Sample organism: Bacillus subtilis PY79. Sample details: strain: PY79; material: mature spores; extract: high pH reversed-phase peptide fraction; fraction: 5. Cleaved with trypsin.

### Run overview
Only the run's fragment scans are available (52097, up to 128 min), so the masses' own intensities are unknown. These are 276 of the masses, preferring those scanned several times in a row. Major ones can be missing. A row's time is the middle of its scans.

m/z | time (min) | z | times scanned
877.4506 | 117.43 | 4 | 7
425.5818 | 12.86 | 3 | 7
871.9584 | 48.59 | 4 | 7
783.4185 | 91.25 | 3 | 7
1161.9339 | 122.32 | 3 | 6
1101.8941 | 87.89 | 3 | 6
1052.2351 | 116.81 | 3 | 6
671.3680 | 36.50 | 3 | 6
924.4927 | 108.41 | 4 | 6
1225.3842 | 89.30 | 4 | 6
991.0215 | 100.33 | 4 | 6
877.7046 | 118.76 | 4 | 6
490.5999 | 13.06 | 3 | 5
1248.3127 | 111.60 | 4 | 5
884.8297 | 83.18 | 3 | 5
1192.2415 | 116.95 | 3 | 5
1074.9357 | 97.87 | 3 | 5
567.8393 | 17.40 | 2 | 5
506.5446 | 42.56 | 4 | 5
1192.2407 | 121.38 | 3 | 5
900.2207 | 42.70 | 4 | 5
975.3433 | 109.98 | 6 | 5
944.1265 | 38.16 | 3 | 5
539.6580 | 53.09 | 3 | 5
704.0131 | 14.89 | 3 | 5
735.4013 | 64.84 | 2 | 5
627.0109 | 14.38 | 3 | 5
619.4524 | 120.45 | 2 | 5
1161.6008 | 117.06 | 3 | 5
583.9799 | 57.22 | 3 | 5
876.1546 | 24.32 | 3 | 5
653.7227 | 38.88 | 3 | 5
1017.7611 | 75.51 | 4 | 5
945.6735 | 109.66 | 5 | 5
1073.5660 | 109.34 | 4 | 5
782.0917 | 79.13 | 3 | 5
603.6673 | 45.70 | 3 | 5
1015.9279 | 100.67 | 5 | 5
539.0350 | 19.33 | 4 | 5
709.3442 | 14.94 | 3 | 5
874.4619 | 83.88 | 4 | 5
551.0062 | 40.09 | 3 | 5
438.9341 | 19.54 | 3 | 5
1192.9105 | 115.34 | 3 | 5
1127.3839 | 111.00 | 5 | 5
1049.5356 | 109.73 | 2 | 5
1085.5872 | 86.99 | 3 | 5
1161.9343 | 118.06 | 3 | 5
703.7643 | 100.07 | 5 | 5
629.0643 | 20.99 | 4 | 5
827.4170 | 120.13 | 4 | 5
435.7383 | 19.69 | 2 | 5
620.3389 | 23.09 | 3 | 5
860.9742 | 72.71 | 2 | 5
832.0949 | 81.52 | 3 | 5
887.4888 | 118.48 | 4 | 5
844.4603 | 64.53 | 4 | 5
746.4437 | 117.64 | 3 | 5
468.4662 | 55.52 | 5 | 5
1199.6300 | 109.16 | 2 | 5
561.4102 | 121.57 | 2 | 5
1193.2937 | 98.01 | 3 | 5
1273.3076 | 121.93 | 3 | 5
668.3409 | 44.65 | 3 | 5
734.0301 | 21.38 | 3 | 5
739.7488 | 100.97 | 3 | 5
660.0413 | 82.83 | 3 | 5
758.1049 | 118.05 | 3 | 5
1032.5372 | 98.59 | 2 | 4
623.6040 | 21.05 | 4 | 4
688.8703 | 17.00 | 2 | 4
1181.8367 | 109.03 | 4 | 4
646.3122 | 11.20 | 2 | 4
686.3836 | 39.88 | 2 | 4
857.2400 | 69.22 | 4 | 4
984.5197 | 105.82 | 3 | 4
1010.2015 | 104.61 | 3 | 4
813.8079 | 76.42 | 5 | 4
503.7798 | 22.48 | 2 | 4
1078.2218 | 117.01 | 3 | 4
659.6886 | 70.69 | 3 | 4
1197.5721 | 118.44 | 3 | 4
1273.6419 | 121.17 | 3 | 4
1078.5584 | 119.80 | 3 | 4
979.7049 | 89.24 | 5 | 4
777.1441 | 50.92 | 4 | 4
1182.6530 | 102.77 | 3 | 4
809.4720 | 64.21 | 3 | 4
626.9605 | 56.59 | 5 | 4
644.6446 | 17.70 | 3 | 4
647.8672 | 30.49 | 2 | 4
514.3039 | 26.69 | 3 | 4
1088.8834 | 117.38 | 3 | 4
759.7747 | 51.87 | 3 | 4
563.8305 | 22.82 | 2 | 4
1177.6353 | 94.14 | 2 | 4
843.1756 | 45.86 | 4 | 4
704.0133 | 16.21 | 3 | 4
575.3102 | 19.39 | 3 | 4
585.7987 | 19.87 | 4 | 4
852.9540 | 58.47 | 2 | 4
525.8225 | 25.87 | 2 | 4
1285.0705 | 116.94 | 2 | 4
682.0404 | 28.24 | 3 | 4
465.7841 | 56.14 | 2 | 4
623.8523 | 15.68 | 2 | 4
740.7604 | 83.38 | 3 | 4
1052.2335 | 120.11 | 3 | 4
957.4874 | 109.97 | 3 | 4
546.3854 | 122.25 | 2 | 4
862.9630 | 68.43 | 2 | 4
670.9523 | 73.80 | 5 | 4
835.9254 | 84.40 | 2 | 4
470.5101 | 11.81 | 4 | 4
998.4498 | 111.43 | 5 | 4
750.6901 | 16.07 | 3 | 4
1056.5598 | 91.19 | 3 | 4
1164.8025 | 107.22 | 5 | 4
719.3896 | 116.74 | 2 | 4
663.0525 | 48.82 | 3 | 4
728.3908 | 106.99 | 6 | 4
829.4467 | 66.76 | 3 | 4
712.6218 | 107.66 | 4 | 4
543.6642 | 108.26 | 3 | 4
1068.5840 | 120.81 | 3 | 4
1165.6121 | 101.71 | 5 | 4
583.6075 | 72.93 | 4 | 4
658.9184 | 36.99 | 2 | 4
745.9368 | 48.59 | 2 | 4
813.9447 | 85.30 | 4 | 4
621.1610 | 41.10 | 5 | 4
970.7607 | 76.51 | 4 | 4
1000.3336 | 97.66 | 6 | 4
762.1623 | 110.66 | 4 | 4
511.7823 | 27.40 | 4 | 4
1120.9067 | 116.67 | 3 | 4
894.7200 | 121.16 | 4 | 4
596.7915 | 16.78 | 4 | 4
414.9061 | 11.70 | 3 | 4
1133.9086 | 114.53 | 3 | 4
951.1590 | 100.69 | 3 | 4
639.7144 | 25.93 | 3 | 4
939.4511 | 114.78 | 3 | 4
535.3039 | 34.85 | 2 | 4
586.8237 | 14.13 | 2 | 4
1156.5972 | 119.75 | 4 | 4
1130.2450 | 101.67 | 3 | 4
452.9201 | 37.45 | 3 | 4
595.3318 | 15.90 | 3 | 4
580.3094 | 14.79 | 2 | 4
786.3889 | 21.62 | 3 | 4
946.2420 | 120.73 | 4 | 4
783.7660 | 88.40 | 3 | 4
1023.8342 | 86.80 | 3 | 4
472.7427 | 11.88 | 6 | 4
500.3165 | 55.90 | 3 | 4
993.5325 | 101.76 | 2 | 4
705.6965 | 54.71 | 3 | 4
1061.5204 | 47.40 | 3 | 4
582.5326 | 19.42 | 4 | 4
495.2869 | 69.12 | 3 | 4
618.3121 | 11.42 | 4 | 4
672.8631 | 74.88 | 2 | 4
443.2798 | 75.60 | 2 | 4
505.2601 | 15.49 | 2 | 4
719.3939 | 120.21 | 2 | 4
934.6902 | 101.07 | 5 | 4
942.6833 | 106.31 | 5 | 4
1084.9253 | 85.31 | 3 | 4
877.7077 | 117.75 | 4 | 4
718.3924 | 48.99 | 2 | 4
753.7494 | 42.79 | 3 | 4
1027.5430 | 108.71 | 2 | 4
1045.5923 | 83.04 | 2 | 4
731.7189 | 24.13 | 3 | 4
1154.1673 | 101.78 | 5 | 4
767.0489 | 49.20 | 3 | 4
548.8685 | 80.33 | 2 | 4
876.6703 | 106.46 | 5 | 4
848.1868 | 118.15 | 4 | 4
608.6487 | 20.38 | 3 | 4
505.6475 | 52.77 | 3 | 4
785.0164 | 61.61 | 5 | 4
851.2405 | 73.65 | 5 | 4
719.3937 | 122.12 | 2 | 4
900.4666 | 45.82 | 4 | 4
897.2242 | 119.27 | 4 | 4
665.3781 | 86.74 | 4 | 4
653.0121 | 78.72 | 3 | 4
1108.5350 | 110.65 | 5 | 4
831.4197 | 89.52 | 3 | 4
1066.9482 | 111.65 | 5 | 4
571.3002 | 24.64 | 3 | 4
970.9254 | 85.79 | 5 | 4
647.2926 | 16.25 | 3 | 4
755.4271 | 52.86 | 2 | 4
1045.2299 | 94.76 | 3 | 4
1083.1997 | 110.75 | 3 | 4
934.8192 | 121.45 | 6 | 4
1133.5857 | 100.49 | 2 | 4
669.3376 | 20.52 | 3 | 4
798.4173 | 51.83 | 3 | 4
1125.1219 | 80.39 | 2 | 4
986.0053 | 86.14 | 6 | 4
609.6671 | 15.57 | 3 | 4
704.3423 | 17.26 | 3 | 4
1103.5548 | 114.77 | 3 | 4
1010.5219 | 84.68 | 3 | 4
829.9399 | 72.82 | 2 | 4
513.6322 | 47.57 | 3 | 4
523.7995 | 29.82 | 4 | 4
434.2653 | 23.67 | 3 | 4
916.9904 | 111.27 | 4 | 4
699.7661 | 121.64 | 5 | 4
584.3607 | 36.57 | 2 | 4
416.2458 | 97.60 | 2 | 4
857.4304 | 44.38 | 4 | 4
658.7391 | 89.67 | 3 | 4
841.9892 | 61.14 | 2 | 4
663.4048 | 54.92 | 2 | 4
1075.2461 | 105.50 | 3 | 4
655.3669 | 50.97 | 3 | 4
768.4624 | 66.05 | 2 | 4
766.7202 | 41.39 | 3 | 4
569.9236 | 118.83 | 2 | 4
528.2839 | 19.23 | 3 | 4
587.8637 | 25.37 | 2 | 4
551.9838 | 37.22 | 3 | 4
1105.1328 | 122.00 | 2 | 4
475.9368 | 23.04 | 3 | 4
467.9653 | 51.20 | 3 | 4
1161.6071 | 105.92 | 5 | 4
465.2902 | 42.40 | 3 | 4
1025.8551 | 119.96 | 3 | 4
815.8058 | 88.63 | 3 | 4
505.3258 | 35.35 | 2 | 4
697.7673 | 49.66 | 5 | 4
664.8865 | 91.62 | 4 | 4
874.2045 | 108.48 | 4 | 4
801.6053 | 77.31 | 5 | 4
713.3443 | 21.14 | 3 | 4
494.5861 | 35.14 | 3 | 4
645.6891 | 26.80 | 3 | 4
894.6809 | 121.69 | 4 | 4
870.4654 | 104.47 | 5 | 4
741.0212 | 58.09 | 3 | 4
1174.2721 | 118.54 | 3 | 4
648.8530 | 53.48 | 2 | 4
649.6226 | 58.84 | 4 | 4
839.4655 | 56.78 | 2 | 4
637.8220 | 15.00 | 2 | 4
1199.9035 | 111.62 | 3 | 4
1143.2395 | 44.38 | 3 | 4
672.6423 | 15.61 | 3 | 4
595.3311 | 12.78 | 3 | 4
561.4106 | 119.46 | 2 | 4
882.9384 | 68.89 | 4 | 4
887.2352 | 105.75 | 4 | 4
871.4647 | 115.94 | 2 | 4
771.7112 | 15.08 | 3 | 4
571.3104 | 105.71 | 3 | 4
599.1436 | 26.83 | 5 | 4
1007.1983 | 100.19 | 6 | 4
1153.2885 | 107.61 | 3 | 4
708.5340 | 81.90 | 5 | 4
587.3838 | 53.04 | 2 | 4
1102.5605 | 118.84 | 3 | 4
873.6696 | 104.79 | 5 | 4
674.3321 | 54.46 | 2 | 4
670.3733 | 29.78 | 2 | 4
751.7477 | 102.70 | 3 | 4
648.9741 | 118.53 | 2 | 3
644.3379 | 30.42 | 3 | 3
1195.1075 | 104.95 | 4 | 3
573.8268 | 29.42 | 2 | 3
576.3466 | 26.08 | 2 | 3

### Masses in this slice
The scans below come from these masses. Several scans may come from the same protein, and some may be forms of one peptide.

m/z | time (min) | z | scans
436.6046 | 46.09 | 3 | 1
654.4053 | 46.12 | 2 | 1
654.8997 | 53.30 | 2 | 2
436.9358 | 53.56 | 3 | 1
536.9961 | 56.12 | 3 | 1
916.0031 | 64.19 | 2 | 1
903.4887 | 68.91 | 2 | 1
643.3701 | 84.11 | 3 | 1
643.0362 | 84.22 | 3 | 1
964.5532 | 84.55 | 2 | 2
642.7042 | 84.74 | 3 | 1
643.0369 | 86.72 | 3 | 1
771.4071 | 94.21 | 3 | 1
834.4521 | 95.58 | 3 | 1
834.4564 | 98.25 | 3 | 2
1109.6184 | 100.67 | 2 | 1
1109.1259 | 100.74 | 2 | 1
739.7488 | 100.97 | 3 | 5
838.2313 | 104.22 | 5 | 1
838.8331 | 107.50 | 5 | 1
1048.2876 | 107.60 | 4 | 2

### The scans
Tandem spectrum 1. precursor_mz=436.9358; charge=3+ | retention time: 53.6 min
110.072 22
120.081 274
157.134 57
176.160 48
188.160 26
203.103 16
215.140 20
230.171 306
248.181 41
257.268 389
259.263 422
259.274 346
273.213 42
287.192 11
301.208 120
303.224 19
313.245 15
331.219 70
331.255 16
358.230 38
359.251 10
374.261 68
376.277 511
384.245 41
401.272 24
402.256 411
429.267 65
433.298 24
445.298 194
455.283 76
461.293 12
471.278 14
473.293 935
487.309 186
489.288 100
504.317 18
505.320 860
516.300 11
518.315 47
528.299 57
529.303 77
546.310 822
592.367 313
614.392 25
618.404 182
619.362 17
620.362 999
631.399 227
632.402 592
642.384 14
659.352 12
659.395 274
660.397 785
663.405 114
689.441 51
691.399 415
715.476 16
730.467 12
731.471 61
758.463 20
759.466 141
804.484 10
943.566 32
Possible peptides:
1. [TMT6plex]-ATAFAIEK[TMT6plex], secure
Peak labels: 376.277 y1 +K[TMT6plex] | 505.320 y2 +E | 618.404 y3 +I | 689.441 y4 +A | 301.208 b1 +[TMT6plex]-A | 402.256 b2 +T | 473.293 b3 +A | 620.362 b4 +F | 691.399 b5 +A | 804.484 b6 +I | 359.251 y1-NH3 | 487.309 y2-H2O | 384.245 b2-H2O | 455.283 b3-H2O | 273.213 a1 | 374.261 a2 | 445.298 a3 | 592.367 a4 | 663.405 a5 | 120.081 immonium F | 230.171 whole tag

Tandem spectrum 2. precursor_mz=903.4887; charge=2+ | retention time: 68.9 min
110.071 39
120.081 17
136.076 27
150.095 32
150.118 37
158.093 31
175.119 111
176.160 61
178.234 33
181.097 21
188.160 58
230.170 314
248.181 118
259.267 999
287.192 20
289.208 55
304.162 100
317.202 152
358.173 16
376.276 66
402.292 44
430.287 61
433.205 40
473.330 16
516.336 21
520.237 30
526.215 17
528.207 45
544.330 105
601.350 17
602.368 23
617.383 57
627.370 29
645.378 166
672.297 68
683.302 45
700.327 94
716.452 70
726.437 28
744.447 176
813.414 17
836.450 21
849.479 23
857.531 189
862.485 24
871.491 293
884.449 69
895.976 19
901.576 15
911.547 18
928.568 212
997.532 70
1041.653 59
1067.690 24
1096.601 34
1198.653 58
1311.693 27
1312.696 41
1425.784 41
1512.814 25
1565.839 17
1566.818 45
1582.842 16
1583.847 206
Possible peptides:
1. [TMT6plex]-SLNTVLALPM[Oxidation]SEER via the M+1 peak, secure
Peak labels: 175.119 y1 +R | 304.162 y2 +E | 433.205 y3 +E | 520.237 y4 +S | 317.202 b1 +[TMT6plex]-S | 430.287 b2 +L | 544.330 b3 +N | 645.378 b4 +T | 744.447 b5 +V | 857.531 b6 +L | 928.568 b7 +A | 1041.653 b8 +L | 158.093 y1-NH3 | 700.327 y6-CH4SO | 813.414 y7-CH4SO | 884.449 y8-CH4SO | 997.532 y9-CH4SO | 1096.601 y10-CH4SO | 1311.693 y12-CH4SO | 627.370 b4-H2O | 726.437 b5-H2O | 911.547 b7-NH3 | 289.208 a1 | 402.292 a2 | 516.336 a3 | 617.383 a4 | 716.452 a5 | 230.170 whole tag | 1312.696 y12-CH4SO 13C

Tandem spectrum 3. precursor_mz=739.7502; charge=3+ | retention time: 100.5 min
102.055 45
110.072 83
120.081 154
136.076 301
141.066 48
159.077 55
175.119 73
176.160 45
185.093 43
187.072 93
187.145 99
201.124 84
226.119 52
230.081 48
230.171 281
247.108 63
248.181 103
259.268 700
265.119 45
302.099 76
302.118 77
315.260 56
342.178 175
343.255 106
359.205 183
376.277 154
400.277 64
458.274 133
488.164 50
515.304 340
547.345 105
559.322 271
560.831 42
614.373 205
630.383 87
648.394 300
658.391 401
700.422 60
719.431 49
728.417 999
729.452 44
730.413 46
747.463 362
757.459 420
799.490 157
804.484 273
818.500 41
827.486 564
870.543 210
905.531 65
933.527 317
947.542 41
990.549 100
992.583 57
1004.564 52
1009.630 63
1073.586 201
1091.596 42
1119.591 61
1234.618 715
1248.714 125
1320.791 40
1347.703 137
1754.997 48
Possible peptides:
1. [TMT6plex]-LGFTVGEADDLLVVTVPSR, secure
Peak labels: 175.119 y1 +R | 359.205 y3 +PS | 458.274 y4 +V | 559.322 y5 +T | 658.391 y6 +V | 757.459 y7 +V | 870.543 y8 +L | 343.255 b1 +[TMT6plex]-L | 400.277 b2 +G | 547.345 b3 +F | 648.394 b4 +T | 747.463 b5 +V | 804.484 b6 +G | 933.527 b7 +E | 1004.564 b8 +A | 1119.591 b9 +D | 1234.618 b10 +D | 1347.703 b11 +L | 342.178 y3-NH3 | 630.383 b4-H2O | 729.452 b5-H2O | 315.260 a1 | 905.531 a7 | 1091.596 a9 | 159.077 internal-GE-CO | 185.093 internal-PS | 187.072 internal-GE | 201.124 internal-TV | 302.099 internal-ADD | 102.055 immonium E | 120.081 immonium F | 230.171 whole tag

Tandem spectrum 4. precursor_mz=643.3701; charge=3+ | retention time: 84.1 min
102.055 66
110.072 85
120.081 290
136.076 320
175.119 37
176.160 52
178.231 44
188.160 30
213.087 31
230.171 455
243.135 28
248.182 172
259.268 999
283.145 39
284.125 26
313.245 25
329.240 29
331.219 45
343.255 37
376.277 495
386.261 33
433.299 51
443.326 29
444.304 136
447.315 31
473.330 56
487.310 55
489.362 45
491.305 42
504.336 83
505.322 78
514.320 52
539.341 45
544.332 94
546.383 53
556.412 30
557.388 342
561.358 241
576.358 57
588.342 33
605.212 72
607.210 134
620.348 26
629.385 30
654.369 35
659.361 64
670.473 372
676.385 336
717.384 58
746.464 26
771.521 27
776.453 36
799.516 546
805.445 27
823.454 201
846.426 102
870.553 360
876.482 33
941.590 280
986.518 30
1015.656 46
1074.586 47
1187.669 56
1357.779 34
Possible peptides:
1. [TMT6plex]-TILLEAAYFN[Deamidated]GQK[TMT6plex] via the M+1 peak, probable
Peak labels: 376.277 y1 +K[TMT6plex] | 504.336 y2 +Q | 561.358 y3 +G | 676.385 y4 +N[Deamidated] | 823.454 y5 +F | 986.518 y6 +Y | 331.219 b1 +[TMT6plex]-T | 444.304 b2 +I | 557.388 b3 +L | 670.473 b4 +L | 799.516 b5 +E | 870.553 b6 +A | 941.590 b7 +A | 487.310 y2-NH3 | 544.332 y3-NH3 | 659.361 y4-NH3 | 771.521 a5 | 243.135 internal-LE | 102.055 immonium E | 120.081 immonium F | 136.076 immonium Y | 230.171 whole tag

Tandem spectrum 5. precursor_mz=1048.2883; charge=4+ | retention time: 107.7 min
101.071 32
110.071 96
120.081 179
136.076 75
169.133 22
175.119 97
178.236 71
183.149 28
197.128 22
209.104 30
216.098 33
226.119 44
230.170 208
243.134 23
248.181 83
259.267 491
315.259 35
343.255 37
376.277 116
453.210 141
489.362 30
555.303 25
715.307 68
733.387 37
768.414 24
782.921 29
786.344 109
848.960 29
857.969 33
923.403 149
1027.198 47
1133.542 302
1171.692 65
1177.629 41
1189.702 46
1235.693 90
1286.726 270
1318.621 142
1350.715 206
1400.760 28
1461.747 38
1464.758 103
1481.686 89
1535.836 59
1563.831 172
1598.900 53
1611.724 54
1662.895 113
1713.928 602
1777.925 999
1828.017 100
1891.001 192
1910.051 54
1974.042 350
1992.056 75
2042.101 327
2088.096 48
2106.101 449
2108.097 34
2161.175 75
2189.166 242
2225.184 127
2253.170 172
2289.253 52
Possible peptides:
1. [TMT6plex]-LM[Oxidation]NAGIRPHN[Deamidated]NVVDITNFVLLEYGQPLHAFDYDR via the M+2 peak, favoured
2. [TMT6plex]-LM[Oxidation]N[Deamidated]AGIRPHNNVVDITNFVLLEYGQPLHAFDYDR via the M+2 peak, outside chance
3. [TMT6plex]-LM[Oxidation]NAGIRPHNN[Deamidated]VVDITNFVLLEYGQPLHAFDYDR via the M+2 peak, outside chance
Peak labels, assuming the first: 175.119 y1 +R | 453.210 y3 +YD | 715.307 y5 +FD | 786.344 y6 +A | 923.403 y7 +H | 1133.542 y9 +PL | 1318.621 y11 +GQ | 1481.686 y12 +Y | 343.255 b1 +[TMT6plex]-L | 1235.693 b9 | 1350.715 b10 +N[Deamidated] | 1464.758 b11 +N | 1563.831 b12 +V | 1662.895 b13 +V | 1777.925 b14 +D | 1891.001 b15 +I | 1992.056 b16 +T | 2106.101 b17 +N | 2253.170 b18 +F | 1171.692 b9-CH4SO | 1286.726 b10-CH4SO | 1400.760 b11-CH4SO | 1598.900 b13-CH4SO | 1713.928 b14-CH4SO | 1974.042 b16-H2O | 2042.101 b17-CH4SO | 2088.096 b17-H2O | 2189.166 b18-CH4SO | 315.259 a1 | 1535.836 a12 | 2225.184 a18 | 209.104 internal-HA | 216.098 internal-TN | 226.119 internal-QP | 243.134 internal-LE | 101.071 immonium Q | 110.071 immonium H | 120.081 immonium F | 136.076 immonium Y | 230.170 whole tag

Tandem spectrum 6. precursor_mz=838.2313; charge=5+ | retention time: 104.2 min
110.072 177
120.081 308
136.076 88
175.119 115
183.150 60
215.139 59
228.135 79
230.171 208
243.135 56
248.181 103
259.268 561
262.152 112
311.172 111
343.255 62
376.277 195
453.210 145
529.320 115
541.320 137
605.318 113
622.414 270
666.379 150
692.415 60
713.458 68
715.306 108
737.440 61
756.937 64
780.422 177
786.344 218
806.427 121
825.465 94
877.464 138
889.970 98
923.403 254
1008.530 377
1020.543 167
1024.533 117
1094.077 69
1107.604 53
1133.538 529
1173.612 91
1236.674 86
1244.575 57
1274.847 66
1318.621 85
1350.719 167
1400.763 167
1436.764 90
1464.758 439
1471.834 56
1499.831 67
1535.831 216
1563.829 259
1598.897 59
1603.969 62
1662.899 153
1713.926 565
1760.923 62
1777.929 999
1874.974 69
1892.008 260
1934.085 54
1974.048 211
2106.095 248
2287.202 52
Possible peptides:
1. [TMT6plex]-LM[Oxidation]NAGIRPHNNVVDITNFVLLEYGQPLHAFDYDR, uncertain
Peak labels: 175.119 y1 +R | 453.210 y3 +YD | 715.306 y5 +FD | 786.344 y6 +A | 923.403 y7 +H | 1133.538 y9 +PL | 1318.621 y11 +GQ | 343.255 b1 +[TMT6plex]-L | 1244.575 y10-NH3 | 1974.048 b16-NH3 | 110.072 immonium H | 120.081 immonium F | 136.076 immonium Y | 230.171 whole tag

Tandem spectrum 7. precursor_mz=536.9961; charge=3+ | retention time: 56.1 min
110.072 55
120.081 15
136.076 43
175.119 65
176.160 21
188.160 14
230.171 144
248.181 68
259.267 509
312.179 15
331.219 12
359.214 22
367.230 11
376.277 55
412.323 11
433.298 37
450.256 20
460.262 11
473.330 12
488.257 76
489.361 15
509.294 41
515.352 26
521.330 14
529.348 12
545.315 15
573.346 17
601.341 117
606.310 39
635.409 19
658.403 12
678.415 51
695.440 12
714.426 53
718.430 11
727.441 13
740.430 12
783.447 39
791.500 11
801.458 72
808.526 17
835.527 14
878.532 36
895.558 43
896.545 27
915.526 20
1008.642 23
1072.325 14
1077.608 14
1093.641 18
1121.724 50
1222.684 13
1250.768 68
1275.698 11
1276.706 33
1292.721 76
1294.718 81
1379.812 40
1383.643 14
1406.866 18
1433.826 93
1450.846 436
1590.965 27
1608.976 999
Possible peptides:
1. [TMT6plex]-EELISIYK[TMT6plex]R, secure
Peak labels: 175.119 y1 +R | 695.440 y3 +YK[TMT6plex] | 808.526 y4 +I | 895.558 y5 +S | 1008.642 y6 +I | 1121.724 y7 +L | 1250.768 y8 +E | 359.214 b1 +[TMT6plex]-E | 488.257 b2 +E | 601.341 b3 +L | 714.426 b4 +I | 801.458 b5 +S | 1077.608 b7 +IY | 515.352 y2-NH3 | 678.415 y3-NH3 | 791.500 y4-NH3 | 878.532 y5-NH3 | 783.447 b5-H2O | 331.219 a1 | 460.262 a2 | 573.346 a3 | 1608.976 p | 136.076 immonium Y | 230.171 whole tag

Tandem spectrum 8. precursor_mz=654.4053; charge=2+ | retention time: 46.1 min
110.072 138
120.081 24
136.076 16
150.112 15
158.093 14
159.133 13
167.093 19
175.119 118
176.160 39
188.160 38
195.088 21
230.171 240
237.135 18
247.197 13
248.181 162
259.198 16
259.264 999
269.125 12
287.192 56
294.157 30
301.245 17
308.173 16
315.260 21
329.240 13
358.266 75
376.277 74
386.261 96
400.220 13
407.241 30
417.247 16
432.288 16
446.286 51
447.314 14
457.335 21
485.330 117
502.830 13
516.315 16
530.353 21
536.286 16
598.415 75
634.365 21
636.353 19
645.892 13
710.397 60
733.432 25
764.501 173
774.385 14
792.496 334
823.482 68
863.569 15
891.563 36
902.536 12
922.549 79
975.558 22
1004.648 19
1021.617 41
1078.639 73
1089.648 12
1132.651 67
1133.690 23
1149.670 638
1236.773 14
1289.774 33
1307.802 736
Possible peptides:
1. [TMT6plex]-GVVIGHVLER, secure
Peak labels: 175.119 y1 +R | 417.247 y3 +LE | 516.315 y4 +V | 710.397 y6 +GH | 823.482 y7 +I | 922.549 y8 +V | 1021.617 y9 +V | 287.192 b1 +[TMT6plex]-G | 386.261 b2 +V | 485.330 b3 +V | 598.415 b4 +I | 792.496 b6 +GH | 891.563 b7 +V | 446.286 b7++ | 1004.648 b8 +L | 502.830 b8++ | 1133.690 b9 +E | 158.093 y1-NH3 | 400.220 y3-NH3 | 636.353 y5-NH3 | 259.198 a1 | 358.266 a2 | 457.335 a3 | 764.501 a6 | 863.569 a7 | 645.892 p-NH3++ | 1307.802 p | 294.157 internal-GHV | 308.173 internal-IGH | 407.241 internal-VIGH | 110.072 immonium H | 230.171 whole tag

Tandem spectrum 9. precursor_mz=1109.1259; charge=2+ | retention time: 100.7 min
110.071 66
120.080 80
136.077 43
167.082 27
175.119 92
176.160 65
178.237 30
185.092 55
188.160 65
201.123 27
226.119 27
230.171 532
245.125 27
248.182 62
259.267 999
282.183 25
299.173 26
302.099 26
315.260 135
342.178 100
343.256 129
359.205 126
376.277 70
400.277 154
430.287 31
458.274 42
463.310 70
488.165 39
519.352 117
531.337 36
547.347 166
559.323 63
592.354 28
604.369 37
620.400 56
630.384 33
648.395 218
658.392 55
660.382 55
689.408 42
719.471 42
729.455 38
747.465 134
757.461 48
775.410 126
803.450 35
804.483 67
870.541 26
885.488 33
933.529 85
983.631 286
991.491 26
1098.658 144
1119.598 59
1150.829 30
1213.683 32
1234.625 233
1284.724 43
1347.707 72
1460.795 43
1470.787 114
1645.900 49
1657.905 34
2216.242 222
Same neutral mass as scan 3, in a different charge state and at about the same time. Recurring here: scan 3's b11, y1, y3, y4, y5, y6, y7 and y8.
Possible peptides:
1. [TMT6plex]-LGFTVGEADDLLVVTVPSR, probable
Peak labels: 175.119 y1 +R | 359.205 y3 +PS | 458.274 y4 +V | 559.323 y5 +T | 658.392 y6 +V | 757.461 y7 +V | 870.541 y8 +L | 983.631 y9 +L | 1098.658 y10 +D | 1213.683 y11 +D | 1284.724 y12 +A | 1470.787 y14 +GE | 343.256 b1 +[TMT6plex]-L | 400.277 b2 +G | 547.347 b3 +F | 648.395 b4 +T | 747.465 b5 +V | 804.483 b6 +G | 933.529 b7 +E | 1119.598 b9 +AD | 1234.625 b10 +D | 1347.707 b11 +L | 1460.795 b12 +L | 245.125 y2-NH3 | 342.178 y3-NH3 | 630.384 b4-H2O | 729.455 b5-H2O | 315.260 a1 | 519.352 a3 | 620.400 a4 | 719.471 a5 | 167.082 internal-PS-H2O | 185.092 internal-PS | 201.123 internal-TV | 302.099 internal-ADD | 120.080 immonium F | 230.171 whole tag

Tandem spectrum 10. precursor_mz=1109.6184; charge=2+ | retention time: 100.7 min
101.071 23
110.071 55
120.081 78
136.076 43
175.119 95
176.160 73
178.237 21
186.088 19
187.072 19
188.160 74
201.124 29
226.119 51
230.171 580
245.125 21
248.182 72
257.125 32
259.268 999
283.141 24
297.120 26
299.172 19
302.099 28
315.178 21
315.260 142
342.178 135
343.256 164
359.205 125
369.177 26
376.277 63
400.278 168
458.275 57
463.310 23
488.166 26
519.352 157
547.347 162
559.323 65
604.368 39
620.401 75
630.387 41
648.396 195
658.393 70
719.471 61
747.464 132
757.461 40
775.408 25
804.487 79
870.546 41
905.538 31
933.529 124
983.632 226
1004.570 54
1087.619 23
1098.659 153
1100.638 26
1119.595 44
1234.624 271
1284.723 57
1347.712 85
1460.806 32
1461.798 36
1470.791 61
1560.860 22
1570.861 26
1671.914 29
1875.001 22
Possible peptides:
1. [TMT6plex]-LGFTVGEADDLLVVTVPSR via the M+1 peak, secure
Peak labels: 175.119 y1 +R | 359.205 y3 +PS | 458.275 y4 +V | 559.323 y5 +T | 658.393 y6 +V | 757.461 y7 +V | 870.546 y8 +L | 983.632 y9 +L | 1098.659 y10 +D | 1284.723 y12 +AD | 1470.791 y14 +GE | 1875.001 y18 | 343.256 b1 +[TMT6plex]-L | 400.278 b2 +G | 547.347 b3 +F | 648.396 b4 +T | 747.464 b5 +V | 804.487 b6 +G | 933.529 b7 +E | 1004.570 b8 +A | 1119.595 b9 +D | 1234.624 b10 +D | 1347.712 b11 +L | 245.125 y2-NH3 | 342.178 y3-NH3 | 630.387 b4-H2O | 315.260 a1 | 519.352 a3 | 620.401 a4 | 719.471 a5 | 905.538 a7 | 187.072 internal-GE | 201.124 internal-TV | 302.099 internal-ADD | 120.081 immonium F | 230.171 whole tag

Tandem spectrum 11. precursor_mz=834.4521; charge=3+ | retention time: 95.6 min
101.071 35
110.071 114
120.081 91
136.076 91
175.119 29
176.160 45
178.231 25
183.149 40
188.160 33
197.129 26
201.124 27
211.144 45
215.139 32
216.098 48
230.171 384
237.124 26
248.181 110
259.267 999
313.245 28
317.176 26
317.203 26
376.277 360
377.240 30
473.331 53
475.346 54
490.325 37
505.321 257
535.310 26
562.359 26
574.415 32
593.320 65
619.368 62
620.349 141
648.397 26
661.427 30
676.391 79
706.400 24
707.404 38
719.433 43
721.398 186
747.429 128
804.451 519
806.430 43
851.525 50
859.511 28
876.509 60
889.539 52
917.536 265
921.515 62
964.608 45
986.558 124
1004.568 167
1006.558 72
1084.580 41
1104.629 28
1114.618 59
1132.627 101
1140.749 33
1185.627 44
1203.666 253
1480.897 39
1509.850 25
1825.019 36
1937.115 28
Possible peptides:
1. [TMT6plex]-FLEGAGLSQAITYSLTN[Deamidated]EK[TMT6plex], secure
Peak labels: 376.277 y1 +K[TMT6plex] | 505.321 y2 +E | 620.349 y3 +N[Deamidated] | 721.398 y4 +T | 921.515 y6 +SL | 1084.580 y7 +Y | 1185.627 y8 +T | 593.320 y8++ | 377.240 b1 +[TMT6plex]-F | 490.325 b2 +L | 619.368 b3 +E | 676.391 b4 +G | 747.429 b5 +A | 804.451 b6 +G | 917.536 b7 +L | 1004.568 b8 +S | 1132.627 b9 +Q | 1203.666 b10 +A | 986.558 b8-H2O | 1114.618 b9-H2O | 648.397 a4 | 719.433 a5 | 889.539 a7 | 1104.629 a9 | 197.129 internal-IT-H2O | 201.124 internal-LS | 215.139 internal-IT | 216.098 internal-SQ | 101.071 immonium Q | 120.081 immonium F | 136.076 immonium Y | 230.171 whole tag

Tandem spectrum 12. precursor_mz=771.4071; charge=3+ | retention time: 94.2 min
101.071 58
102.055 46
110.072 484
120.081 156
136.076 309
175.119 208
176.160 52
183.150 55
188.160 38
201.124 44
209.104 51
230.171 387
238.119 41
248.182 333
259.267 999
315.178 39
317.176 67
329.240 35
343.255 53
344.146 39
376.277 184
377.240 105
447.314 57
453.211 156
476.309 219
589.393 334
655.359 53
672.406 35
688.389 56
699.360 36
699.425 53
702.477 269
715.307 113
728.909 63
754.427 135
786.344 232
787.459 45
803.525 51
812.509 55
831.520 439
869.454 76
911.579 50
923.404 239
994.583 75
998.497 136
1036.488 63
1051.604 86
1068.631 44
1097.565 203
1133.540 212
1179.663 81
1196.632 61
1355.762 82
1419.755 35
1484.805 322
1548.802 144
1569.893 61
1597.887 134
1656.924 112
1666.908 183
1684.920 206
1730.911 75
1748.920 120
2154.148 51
Possible peptides:
1. [TMT6plex]-FVLLEYGQPLHAFDYDR, secure
Peak labels: 175.119 y1 +R | 453.211 y3 +YD | 715.307 y5 +FD | 786.344 y6 +A | 923.404 y7 +H | 1036.488 y8 +L | 1133.540 y9 +P | 377.240 b1 +[TMT6plex]-F | 476.309 b2 +V | 589.393 b3 +L | 702.477 b4 +L | 831.520 b5 +E | 994.583 b6 +Y | 1051.604 b7 +G | 1179.663 b8 +Q | 1597.887 b12 | 803.525 a5 | 209.104 internal-HA | 101.071 immonium Q | 102.055 immonium E | 110.072 immonium H | 120.081 immonium F | 136.076 immonium Y | 230.171 whole tag

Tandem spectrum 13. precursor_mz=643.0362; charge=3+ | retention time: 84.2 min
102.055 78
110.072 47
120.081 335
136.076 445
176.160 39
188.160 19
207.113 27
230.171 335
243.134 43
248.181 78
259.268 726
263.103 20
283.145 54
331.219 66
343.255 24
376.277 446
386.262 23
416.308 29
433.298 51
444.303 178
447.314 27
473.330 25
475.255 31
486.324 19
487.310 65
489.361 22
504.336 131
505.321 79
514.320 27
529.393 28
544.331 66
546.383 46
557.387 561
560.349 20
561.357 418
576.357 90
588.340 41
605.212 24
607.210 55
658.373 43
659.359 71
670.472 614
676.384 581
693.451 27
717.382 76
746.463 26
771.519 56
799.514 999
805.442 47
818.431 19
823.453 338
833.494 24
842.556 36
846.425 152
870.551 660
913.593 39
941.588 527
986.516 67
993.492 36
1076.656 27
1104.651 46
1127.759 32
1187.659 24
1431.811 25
Possible peptides:
1. [TMT6plex]-TILLEAAYFN[Deamidated]GQK[TMT6plex], secure
Peak labels: 376.277 y1 +K[TMT6plex] | 504.336 y2 +Q | 561.357 y3 +G | 676.384 y4 +N[Deamidated] | 823.453 y5 +F | 986.516 y6 +Y | 331.219 b1 +[TMT6plex]-T | 444.303 b2 +I | 557.387 b3 +L | 670.472 b4 +L | 799.514 b5 +E | 870.551 b6 +A | 941.588 b7 +A | 1104.651 b8 +Y | 486.324 y2-H2O | 487.310 y2-NH3 | 544.331 y3-NH3 | 658.373 y4-H2O | 659.359 y4-NH3 | 416.308 a2 | 529.393 a3 | 771.519 a5 | 842.556 a6 | 913.593 a7 | 1076.656 a8 | 243.134 internal-LE | 263.103 internal-FN[Deamidated] | 102.055 immonium E | 120.081 immonium F | 136.076 immonium Y | 230.171 whole tag

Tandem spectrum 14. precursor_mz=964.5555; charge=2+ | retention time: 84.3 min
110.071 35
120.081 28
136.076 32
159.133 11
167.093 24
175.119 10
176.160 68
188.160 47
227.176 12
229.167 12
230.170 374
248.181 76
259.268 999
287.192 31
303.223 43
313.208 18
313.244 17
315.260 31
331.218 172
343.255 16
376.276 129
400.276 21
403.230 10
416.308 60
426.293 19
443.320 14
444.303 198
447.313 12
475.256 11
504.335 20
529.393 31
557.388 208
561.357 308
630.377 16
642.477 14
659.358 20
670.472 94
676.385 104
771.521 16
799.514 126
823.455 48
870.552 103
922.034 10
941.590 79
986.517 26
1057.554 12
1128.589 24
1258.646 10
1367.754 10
Possible peptides:
1. [TMT6plex]-TILLEAAYFN[Deamidated]GQK[TMT6plex] via the M+1 peak, probable
Peak labels: 376.276 y1 +K[TMT6plex] | 504.335 y2 +Q | 561.357 y3 +G | 676.385 y4 +N[Deamidated] | 823.455 y5 +F | 986.517 y6 +Y | 1057.554 y7 +A | 1128.589 y8 +A | 331.218 b1 +[TMT6plex]-T | 444.303 b2 +I | 557.388 b3 +L | 670.472 b4 +L | 799.514 b5 +E | 870.552 b6 +A | 941.590 b7 +A | 659.358 y4-NH3 | 426.293 b2-H2O | 303.223 a1 | 416.308 a2 | 529.393 a3 | 642.477 a4 | 771.521 a5 | 227.176 internal-IL | 120.081 immonium F | 136.076 immonium Y | 230.170 whole tag

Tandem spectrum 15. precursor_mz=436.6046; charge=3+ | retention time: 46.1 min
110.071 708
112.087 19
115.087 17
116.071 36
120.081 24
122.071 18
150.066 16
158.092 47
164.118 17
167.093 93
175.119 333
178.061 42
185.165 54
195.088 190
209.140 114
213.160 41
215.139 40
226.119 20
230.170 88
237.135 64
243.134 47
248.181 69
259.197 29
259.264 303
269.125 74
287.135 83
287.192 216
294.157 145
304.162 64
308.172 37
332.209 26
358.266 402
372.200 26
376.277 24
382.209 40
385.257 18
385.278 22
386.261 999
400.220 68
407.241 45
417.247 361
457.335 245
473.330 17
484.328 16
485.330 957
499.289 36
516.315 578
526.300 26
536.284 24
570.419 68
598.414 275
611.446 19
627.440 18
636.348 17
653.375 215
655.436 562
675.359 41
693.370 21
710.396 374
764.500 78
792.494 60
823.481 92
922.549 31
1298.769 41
The same neutral mass as scan 8, in a different charge state and at about the same time. The peaks in common include scan 8's b4, b6, y1, y3, y4, y6, y7 and y8.
Possible peptides:
1. [TMT6plex]-GVVIGHVLER, secure
Peak labels: 175.119 y1 +R | 304.162 y2 +E | 417.247 y3 +L | 516.315 y4 +V | 653.375 y5 +H | 710.396 y6 +G | 823.481 y7 +I | 922.549 y8 +V | 287.192 b1 +[TMT6plex]-G | 386.261 b2 +V | 485.330 b3 +V | 598.414 b4 +I | 655.436 b5 +G | 792.494 b6 +H | 158.092 y1-NH3 | 287.135 y2-NH3 | 400.220 y3-NH3 | 499.289 y4-NH3 | 636.348 y5-NH3 | 693.370 y6-NH3 | 259.197 a1 | 358.266 a2 | 457.335 a3 | 570.419 a4 | 627.440 a5 | 764.500 a6 | 167.093 internal-GH-CO | 185.165 internal-VI-CO | 195.088 internal-GH | 209.140 internal-HV-CO | 213.160 internal-VI | 215.139 internal-LE-CO | 237.135 internal-HV | 243.134 internal-LE | 294.157 internal-GHV | 308.172 internal-IGH | 407.241 internal-VIGH | 110.071 immonium H | 112.087 immonium R-NH3 | 230.170 whole tag

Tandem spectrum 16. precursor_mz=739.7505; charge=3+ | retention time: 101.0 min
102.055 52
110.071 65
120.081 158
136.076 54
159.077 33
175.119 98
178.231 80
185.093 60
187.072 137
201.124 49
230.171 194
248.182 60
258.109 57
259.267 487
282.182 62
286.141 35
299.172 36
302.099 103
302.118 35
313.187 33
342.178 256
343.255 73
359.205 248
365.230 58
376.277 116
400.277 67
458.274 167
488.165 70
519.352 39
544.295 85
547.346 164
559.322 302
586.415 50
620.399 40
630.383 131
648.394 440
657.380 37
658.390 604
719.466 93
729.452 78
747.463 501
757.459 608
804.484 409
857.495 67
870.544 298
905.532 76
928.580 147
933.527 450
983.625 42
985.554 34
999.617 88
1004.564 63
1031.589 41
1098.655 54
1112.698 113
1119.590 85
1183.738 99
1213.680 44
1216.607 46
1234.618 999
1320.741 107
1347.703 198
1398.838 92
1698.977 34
The same precursor as scan 3. Shared peaks include that scan's b11, y1, y3, y4, y5, y6, y7 and y8.
Possible peptides:
1. [TMT6plex]-LGFTVGEADDLLVVTVPSR, secure
Peak labels: 175.119 y1 +R | 359.205 y3 +PS | 458.274 y4 +V | 559.322 y5 +T | 658.390 y6 +V | 757.459 y7 +V | 870.544 y8 +L | 983.625 y9 +L | 1098.655 y10 +D | 1213.680 y11 +D | 343.255 b1 +[TMT6plex]-L | 400.277 b2 +G | 547.346 b3 +F | 648.394 b4 +T | 747.463 b5 +V | 804.484 b6 +G | 933.527 b7 +E | 1004.564 b8 +A | 1119.590 b9 +D | 1234.618 b10 +D | 1347.703 b11 +L | 342.178 y3-NH3 | 630.383 b4-H2O | 729.452 b5-H2O | 1216.607 b10-H2O | 519.352 a3 | 620.399 a4 | 719.466 a5 | 905.532 a7 | 159.077 internal-GE-CO | 185.093 internal-PS | 187.072 internal-GE | 201.124 internal-TV | 258.109 internal-GEA | 286.141 internal-VGE | 302.099 internal-ADD | 102.055 immonium E | 120.081 immonium F | 230.171 whole tag
Likely interfering peptide: [TMT6plex]-GQELTVQEASPESFEGVNIALFSAGGSVSQALAPEAVK[TMT6plex]R (6+, m/z 739.56): 544.295 b3 | 657.380 b4 | 857.495 b6 | 928.580 y6 | 985.554 b7 | 999.617 y7 | 1112.698 y8 | 1183.738 y9 | 1398.838 y11 | 1698.977 y15

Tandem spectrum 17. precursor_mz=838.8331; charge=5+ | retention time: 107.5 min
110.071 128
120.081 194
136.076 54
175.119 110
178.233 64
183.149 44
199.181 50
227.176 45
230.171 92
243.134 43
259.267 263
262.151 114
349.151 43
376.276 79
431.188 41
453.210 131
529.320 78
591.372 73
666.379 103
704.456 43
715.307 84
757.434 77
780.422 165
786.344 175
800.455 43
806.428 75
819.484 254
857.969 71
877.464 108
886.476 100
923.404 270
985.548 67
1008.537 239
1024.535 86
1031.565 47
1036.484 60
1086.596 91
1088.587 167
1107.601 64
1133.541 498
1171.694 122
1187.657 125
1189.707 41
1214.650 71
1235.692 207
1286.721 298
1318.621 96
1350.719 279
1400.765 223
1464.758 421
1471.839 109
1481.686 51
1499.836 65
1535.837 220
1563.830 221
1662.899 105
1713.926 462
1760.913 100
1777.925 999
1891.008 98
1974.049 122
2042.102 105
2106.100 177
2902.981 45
Possible peptides:
1. [TMT6plex]-LM[Oxidation]NAGIRPHN[Deamidated]NVVDITNFVLLEYGQPLHAFDYDR via the M+2 peak, favoured
2. [TMT6plex]-LM[Oxidation]N[Deamidated]AGIRPHNNVVDITNFVLLEYGQPLHAFDYDR via the M+2 peak, outside chance
3. [TMT6plex]-LM[Oxidation]NAGIRPHNN[Deamidated]VVDITNFVLLEYGQPLHAFDYDR via the M+2 peak, outside chance
Peak labels, assuming the first: 175.119 y1 +R | 453.210 y3 +YD | 715.307 y5 +FD | 786.344 y6 +A | 923.404 y7 +H | 1036.484 y8 +L | 1133.541 y9 +P | 1318.621 y11 +GQ | 1481.686 y12 +Y | 1235.692 b9 | 1350.719 b10 +N[Deamidated] | 1464.758 b11 +N | 1563.830 b12 +V | 1662.899 b13 +V | 1777.925 b14 +D | 1891.008 b15 +I | 2106.100 b17 +TN | 349.151 y5-H2O++ | 1171.694 b9-CH4SO | 1286.721 b10-CH4SO | 1400.765 b11-CH4SO | 1499.836 b12-CH4SO | 1713.926 b14-CH4SO | 1760.913 b14-NH3 | 1974.049 b16-H2O | 2042.102 b17-CH4SO | 1535.837 a12 | 199.181 internal-LL-CO | 227.176 internal-LL | 243.134 internal-LE | 110.071 immonium H | 120.081 immonium F | 136.076 immonium Y | 230.171 whole tag

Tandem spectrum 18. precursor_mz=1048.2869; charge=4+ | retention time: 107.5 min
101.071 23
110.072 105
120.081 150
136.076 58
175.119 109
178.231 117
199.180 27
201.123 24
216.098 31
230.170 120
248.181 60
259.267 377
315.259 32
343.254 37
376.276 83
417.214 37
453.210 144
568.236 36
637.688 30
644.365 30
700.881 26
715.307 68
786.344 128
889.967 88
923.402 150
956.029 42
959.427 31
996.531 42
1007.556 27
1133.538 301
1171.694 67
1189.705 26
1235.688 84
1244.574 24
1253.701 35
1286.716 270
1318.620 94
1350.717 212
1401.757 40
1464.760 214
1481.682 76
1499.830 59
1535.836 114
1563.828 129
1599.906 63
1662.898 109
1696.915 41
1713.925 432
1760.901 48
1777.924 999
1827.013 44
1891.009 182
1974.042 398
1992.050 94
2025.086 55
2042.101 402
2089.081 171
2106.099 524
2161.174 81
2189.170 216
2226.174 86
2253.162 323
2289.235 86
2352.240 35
Possible peptides:
1. [TMT6plex]-LM[Oxidation]NAGIRPHN[Deamidated]NVVDITNFVLLEYGQPLHAFDYDR via the M+2 peak, favoured
2. [TMT6plex]-LM[Oxidation]NAGIRPHNN[Deamidated]VVDITNFVLLEYGQPLHAFDYDR via the M+2 peak, outside chance
Peak labels, assuming the first: 175.119 y1 +R | 453.210 y3 +YD | 568.236 y4 +D | 715.307 y5 +F | 786.344 y6 +A | 923.402 y7 +H | 1133.538 y9 +PL | 1318.620 y11 +GQ | 1481.682 y12 +Y | 343.254 b1 +[TMT6plex]-L | 1235.688 b9 | 1350.717 b10 +N[Deamidated] | 1464.760 b11 +N | 1563.828 b12 +V | 1662.898 b13 +V | 1777.924 b14 +D | 1891.009 b15 +I | 1992.050 b16 +T | 996.531 b16++ | 2106.099 b17 +N | 2253.162 b18 +F | 2352.240 b19 +V | 1244.574 y10-NH3 | 1171.694 b9-CH4SO | 1286.716 b10-CH4SO | 1499.830 b12-CH4SO | 1713.925 b14-CH4SO | 1760.901 b14-NH3 | 1827.013 b15-CH4SO | 1974.042 b16-H2O | 2042.101 b17-CH4SO | 2089.081 b17-NH3 | 2189.170 b18-CH4SO | 315.259 a1 | 1535.836 a12 | 216.098 internal-TN | 101.071 immonium Q | 110.072 immonium H | 120.081 immonium F | 136.076 immonium Y | 230.170 whole tag

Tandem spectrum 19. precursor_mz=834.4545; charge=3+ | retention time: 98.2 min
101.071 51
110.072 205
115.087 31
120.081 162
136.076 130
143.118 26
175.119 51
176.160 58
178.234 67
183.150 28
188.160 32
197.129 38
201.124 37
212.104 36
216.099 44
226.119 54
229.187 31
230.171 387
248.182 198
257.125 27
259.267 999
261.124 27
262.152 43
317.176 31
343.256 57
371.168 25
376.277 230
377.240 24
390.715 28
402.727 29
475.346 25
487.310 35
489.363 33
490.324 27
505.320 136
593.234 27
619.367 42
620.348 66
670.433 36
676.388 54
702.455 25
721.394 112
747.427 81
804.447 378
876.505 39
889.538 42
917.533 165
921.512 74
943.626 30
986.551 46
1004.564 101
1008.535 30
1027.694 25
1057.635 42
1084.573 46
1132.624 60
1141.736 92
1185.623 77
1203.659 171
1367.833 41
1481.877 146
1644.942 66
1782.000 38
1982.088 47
The same precursor as scan 11, but 3 min later. The peaks in common include that scan's b10, y1, y2, y3, y4, y6, y7 and y8.
Possible peptides:
1. [TMT6plex]-FLEGAGLSQAITYSLTN[Deamidated]EK[TMT6plex], secure
Peak labels: 376.277 y1 +K[TMT6plex] | 505.320 y2 +E | 620.348 y3 +N[Deamidated] | 721.394 y4 +T | 921.512 y6 +SL | 1084.573 y7 +Y | 1185.623 y8 +T | 377.240 b1 +[TMT6plex]-F | 490.324 b2 +L | 619.367 b3 +E | 676.388 b4 +G | 747.427 b5 +A | 804.447 b6 +G | 917.533 b7 +L | 1004.564 b8 +S | 1132.624 b9 +Q | 1203.659 b10 +A | 487.310 y2-H2O | 986.551 b8-H2O | 889.538 a7 | 101.071 immonium Q | 120.081 immonium F | 136.076 immonium Y | 230.171 whole tag

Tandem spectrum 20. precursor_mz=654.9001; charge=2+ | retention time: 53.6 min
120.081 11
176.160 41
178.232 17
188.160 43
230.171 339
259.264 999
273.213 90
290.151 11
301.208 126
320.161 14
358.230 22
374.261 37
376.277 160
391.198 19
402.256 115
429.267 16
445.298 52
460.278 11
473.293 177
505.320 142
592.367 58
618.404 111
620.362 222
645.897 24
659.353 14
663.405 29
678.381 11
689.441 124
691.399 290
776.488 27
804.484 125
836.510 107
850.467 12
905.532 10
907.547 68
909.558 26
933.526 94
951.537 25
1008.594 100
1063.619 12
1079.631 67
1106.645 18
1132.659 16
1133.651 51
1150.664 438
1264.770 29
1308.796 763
The same neutral mass as scan 1, in a different charge state and at about the same time. Shared peaks include scan 1's b3, b4, b5, b6, y1, y2, y3 and y4.
Possible peptides:
1. [TMT6plex]-ATAFAIEK[TMT6plex], secure
Peak labels: 376.277 y1 +K[TMT6plex] | 505.320 y2 +E | 618.404 y3 +I | 689.441 y4 +A | 836.510 y5 +F | 907.547 y6 +A | 1008.594 y7 +T | 301.208 b1 +[TMT6plex]-A | 402.256 b2 +T | 473.293 b3 +A | 620.362 b4 +F | 691.399 b5 +A | 804.484 b6 +I | 933.526 b7 +E | 273.213 a1 | 374.261 a2 | 445.298 a3 | 592.367 a4 | 663.405 a5 | 776.488 a6 | 905.532 a7 | 645.897 p-H2O++ | 1308.796 p | 290.151 internal-AFA | 320.161 internal-TAF | 391.198 internal-TAFA | 120.081 immonium F | 230.171 whole tag

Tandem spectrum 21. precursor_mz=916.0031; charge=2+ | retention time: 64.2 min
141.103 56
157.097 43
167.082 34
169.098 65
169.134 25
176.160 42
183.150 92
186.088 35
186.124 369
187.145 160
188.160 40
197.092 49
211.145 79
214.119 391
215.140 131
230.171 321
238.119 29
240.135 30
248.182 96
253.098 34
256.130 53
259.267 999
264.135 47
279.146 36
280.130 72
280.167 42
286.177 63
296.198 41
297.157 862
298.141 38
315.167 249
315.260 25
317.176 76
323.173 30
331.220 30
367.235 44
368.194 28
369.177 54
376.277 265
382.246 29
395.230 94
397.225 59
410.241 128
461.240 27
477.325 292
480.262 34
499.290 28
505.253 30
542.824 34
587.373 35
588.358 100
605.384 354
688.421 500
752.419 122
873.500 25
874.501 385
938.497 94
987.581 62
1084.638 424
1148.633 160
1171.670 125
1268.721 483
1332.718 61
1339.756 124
Possible peptides:
1. NVTIAPSPLWM[Oxidation]QTK[TMT6plex], secure
Peak labels: 376.277 y1 +K[TMT6plex] | 477.325 y2 +T | 605.384 y3 +Q | 752.419 y4 +M[Oxidation] | 938.497 y5 +W | 1148.633 y7 +PL | 1332.718 y9 +PS | 214.119 b2 +NV | 315.167 b3 +T | 499.290 b5 +IA | 587.373 y3-H2O | 588.358 y3-NH3 | 688.421 y4-CH4SO | 874.501 y5-CH4SO | 987.581 y6-CH4SO | 1084.638 y7-CH4SO | 1171.670 y8-CH4SO | 1268.721 y9-CH4SO | 1339.756 y10-CH4SO | 197.092 b2-NH3 | 297.157 b3-H2O | 298.141 b3-NH3 | 410.241 b4-H2O | 186.124 a2 | 141.103 internal-AP-CO | 169.098 internal-AP | 183.150 internal-PL-CO | 187.145 internal-TI-CO | 211.145 internal-PL | 215.140 internal-TI | 238.119 internal-APS-H2O | 256.130 internal-APS | 286.177 internal-TIA | 395.230 internal-PSPL | 397.225 internal-PLW | 230.171 whole tag

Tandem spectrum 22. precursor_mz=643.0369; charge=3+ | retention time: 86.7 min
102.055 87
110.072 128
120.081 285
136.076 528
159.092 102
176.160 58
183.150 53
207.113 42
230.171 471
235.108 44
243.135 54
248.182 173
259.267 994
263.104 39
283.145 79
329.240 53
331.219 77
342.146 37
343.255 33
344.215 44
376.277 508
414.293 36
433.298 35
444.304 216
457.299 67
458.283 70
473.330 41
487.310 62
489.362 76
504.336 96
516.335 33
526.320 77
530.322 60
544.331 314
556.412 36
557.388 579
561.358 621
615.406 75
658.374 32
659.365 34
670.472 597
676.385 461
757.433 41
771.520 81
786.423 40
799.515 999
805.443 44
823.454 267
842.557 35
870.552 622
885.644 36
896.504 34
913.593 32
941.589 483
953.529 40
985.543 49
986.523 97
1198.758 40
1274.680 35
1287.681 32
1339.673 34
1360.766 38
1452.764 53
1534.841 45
Same precursor as scan 13, but 3 min later. Shared peaks include that scan's b6, b7, y1, y2, y3, y4, y5 and y6.
Possible peptides:
1. [TMT6plex]-TILLEAAYFN[Deamidated]GQK[TMT6plex], secure
Peak labels: 376.277 y1 +K[TMT6plex] | 504.336 y2 +Q | 561.358 y3 +G | 676.385 y4 +N[Deamidated] | 823.454 y5 +F | 986.523 y6 +Y | 331.219 b1 +[TMT6plex]-T | 444.304 b2 +I | 557.388 b3 +L | 670.472 b4 +L | 799.515 b5 +E | 870.552 b6 +A | 941.589 b7 +A | 487.310 y2-NH3 | 544.331 y3-NH3 | 658.374 y4-H2O | 659.365 y4-NH3 | 771.520 a5 | 842.557 a6 | 913.593 a7 | 207.113 internal-AY-CO | 235.108 internal-AY | 243.135 internal-LE | 263.104 internal-FN[Deamidated] | 102.055 immonium E | 120.081 immonium F | 136.076 immonium Y | 230.171 whole tag

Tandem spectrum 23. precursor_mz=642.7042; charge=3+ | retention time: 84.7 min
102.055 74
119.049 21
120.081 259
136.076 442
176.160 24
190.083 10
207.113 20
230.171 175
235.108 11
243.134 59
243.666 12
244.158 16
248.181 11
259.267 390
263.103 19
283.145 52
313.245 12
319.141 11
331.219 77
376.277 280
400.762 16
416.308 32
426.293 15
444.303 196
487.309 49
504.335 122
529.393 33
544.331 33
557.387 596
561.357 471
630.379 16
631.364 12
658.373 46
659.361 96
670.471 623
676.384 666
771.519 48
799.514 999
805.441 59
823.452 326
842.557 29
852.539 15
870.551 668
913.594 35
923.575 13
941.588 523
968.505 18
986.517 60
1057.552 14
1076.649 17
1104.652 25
Relative to scan 13, the neutral mass is about 1.00 Da lighter. Shared peaks include that scan's b4, b5, b6, b7, b8, y1, y2 and y3.
Possible peptides:
1. [TMT6plex]-TILLEAAYFNGQK[TMT6plex], probable
Peak labels: 376.277 y1 +K[TMT6plex] | 504.335 y2 +Q | 561.357 y3 +G | 331.219 b1 +[TMT6plex]-T | 444.303 b2 +I | 557.387 b3 +L | 670.471 b4 +L | 799.514 b5 +E | 870.551 b6 +A | 941.588 b7 +A | 1104.652 b8 +Y | 487.309 y2-NH3 | 244.158 y2-NH3++ | 544.331 y3-NH3 | 658.373 y4-NH3 | 805.441 y5-NH3 | 968.505 y6-NH3 | 426.293 b2-H2O | 852.539 b6-H2O | 923.575 b7-H2O | 416.308 a2 | 529.393 a3 | 771.519 a5 | 842.557 a6 | 913.594 a7 | 207.113 internal-AY-CO | 235.108 internal-AY | 243.134 internal-LE | 319.141 internal-FNG | 102.055 immonium E | 120.081 immonium F | 136.076 immonium Y | 230.171 whole tag

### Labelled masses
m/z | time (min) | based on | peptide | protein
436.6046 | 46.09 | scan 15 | [TMT6plex]-GVVIGHVLER | pheT
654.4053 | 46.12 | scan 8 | [TMT6plex]-GVVIGHVLER | pheT
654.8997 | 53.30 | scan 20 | [TMT6plex]-ATAFAIEK[TMT6plex] | pheT
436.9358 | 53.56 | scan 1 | [TMT6plex]-ATAFAIEK[TMT6plex] | pheT
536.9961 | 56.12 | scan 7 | [TMT6plex]-EELISIYK[TMT6plex]R | pheT
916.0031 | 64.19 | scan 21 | NVTIAPSPLWM[Oxidation]QTK[TMT6plex] | pheT
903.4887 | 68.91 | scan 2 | [TMT6plex]-SLNTVLALPM[Oxidation]SEER via the M+1 peak | pheT
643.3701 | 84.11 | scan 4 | [TMT6plex]-TILLEAAYFN[Deamidated]GQK[TMT6plex] via the M+1 peak | pheT
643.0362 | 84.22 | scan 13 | [TMT6plex]-TILLEAAYFN[Deamidated]GQK[TMT6plex] | pheT
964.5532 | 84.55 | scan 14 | [TMT6plex]-TILLEAAYFN[Deamidated]GQK[TMT6plex] via the M+1 peak | pheT
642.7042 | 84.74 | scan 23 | [TMT6plex]-TILLEAAYFNGQK[TMT6plex] | pheT
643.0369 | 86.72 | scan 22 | [TMT6plex]-TILLEAAYFN[Deamidated]GQK[TMT6plex] | pheT
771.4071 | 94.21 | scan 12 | [TMT6plex]-FVLLEYGQPLHAFDYDR | pheT
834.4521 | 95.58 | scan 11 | [TMT6plex]-FLEGAGLSQAITYSLTN[Deamidated]EK[TMT6plex] | pheT
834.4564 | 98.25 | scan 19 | [TMT6plex]-FLEGAGLSQAITYSLTN[Deamidated]EK[TMT6plex] | pheT
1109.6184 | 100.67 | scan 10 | [TMT6plex]-LGFTVGEADDLLVVTVPSR via the M+1 peak | pheT
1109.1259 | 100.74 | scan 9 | [TMT6plex]-LGFTVGEADDLLVVTVPSR | pheT
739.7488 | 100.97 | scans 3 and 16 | [TMT6plex]-LGFTVGEADDLLVVTVPSR | pheT
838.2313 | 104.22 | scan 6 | [TMT6plex]-LM[Oxidation]NAGIRPHNNVVDITNFVLLEYGQPLHAFDYDR (uncertain) | pheT, if the peptide is right
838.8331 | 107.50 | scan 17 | [TMT6plex]-LM[Oxidation]NAGIRPHN[Deamidated]NVVDITNFVLLEYGQPLHAFDYDR via the M+2 peak (uncertain) | pheT
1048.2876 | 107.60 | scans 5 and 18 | [TMT6plex]-LM[Oxidation]NAGIRPHN[Deamidated]NVVDITNFVLLEYGQPLHAFDYDR via the M+2 peak (uncertain) | pheT

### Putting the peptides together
- Scans 1, 2, 3, 4, 5, 7, 8, 9, 10, 11, 12, 13, 14, 15, 16, 17, 18, 19, 20, 21, 22 and 23: 10 peptides of Phenylalanine--tRNA ligase beta subunit (pheT, P17922). These scans cover residues 45-54, 232-279, 339-351, 432-459, 509-527 and 529-550 of its 804 residues. Scan 6 may belong here too.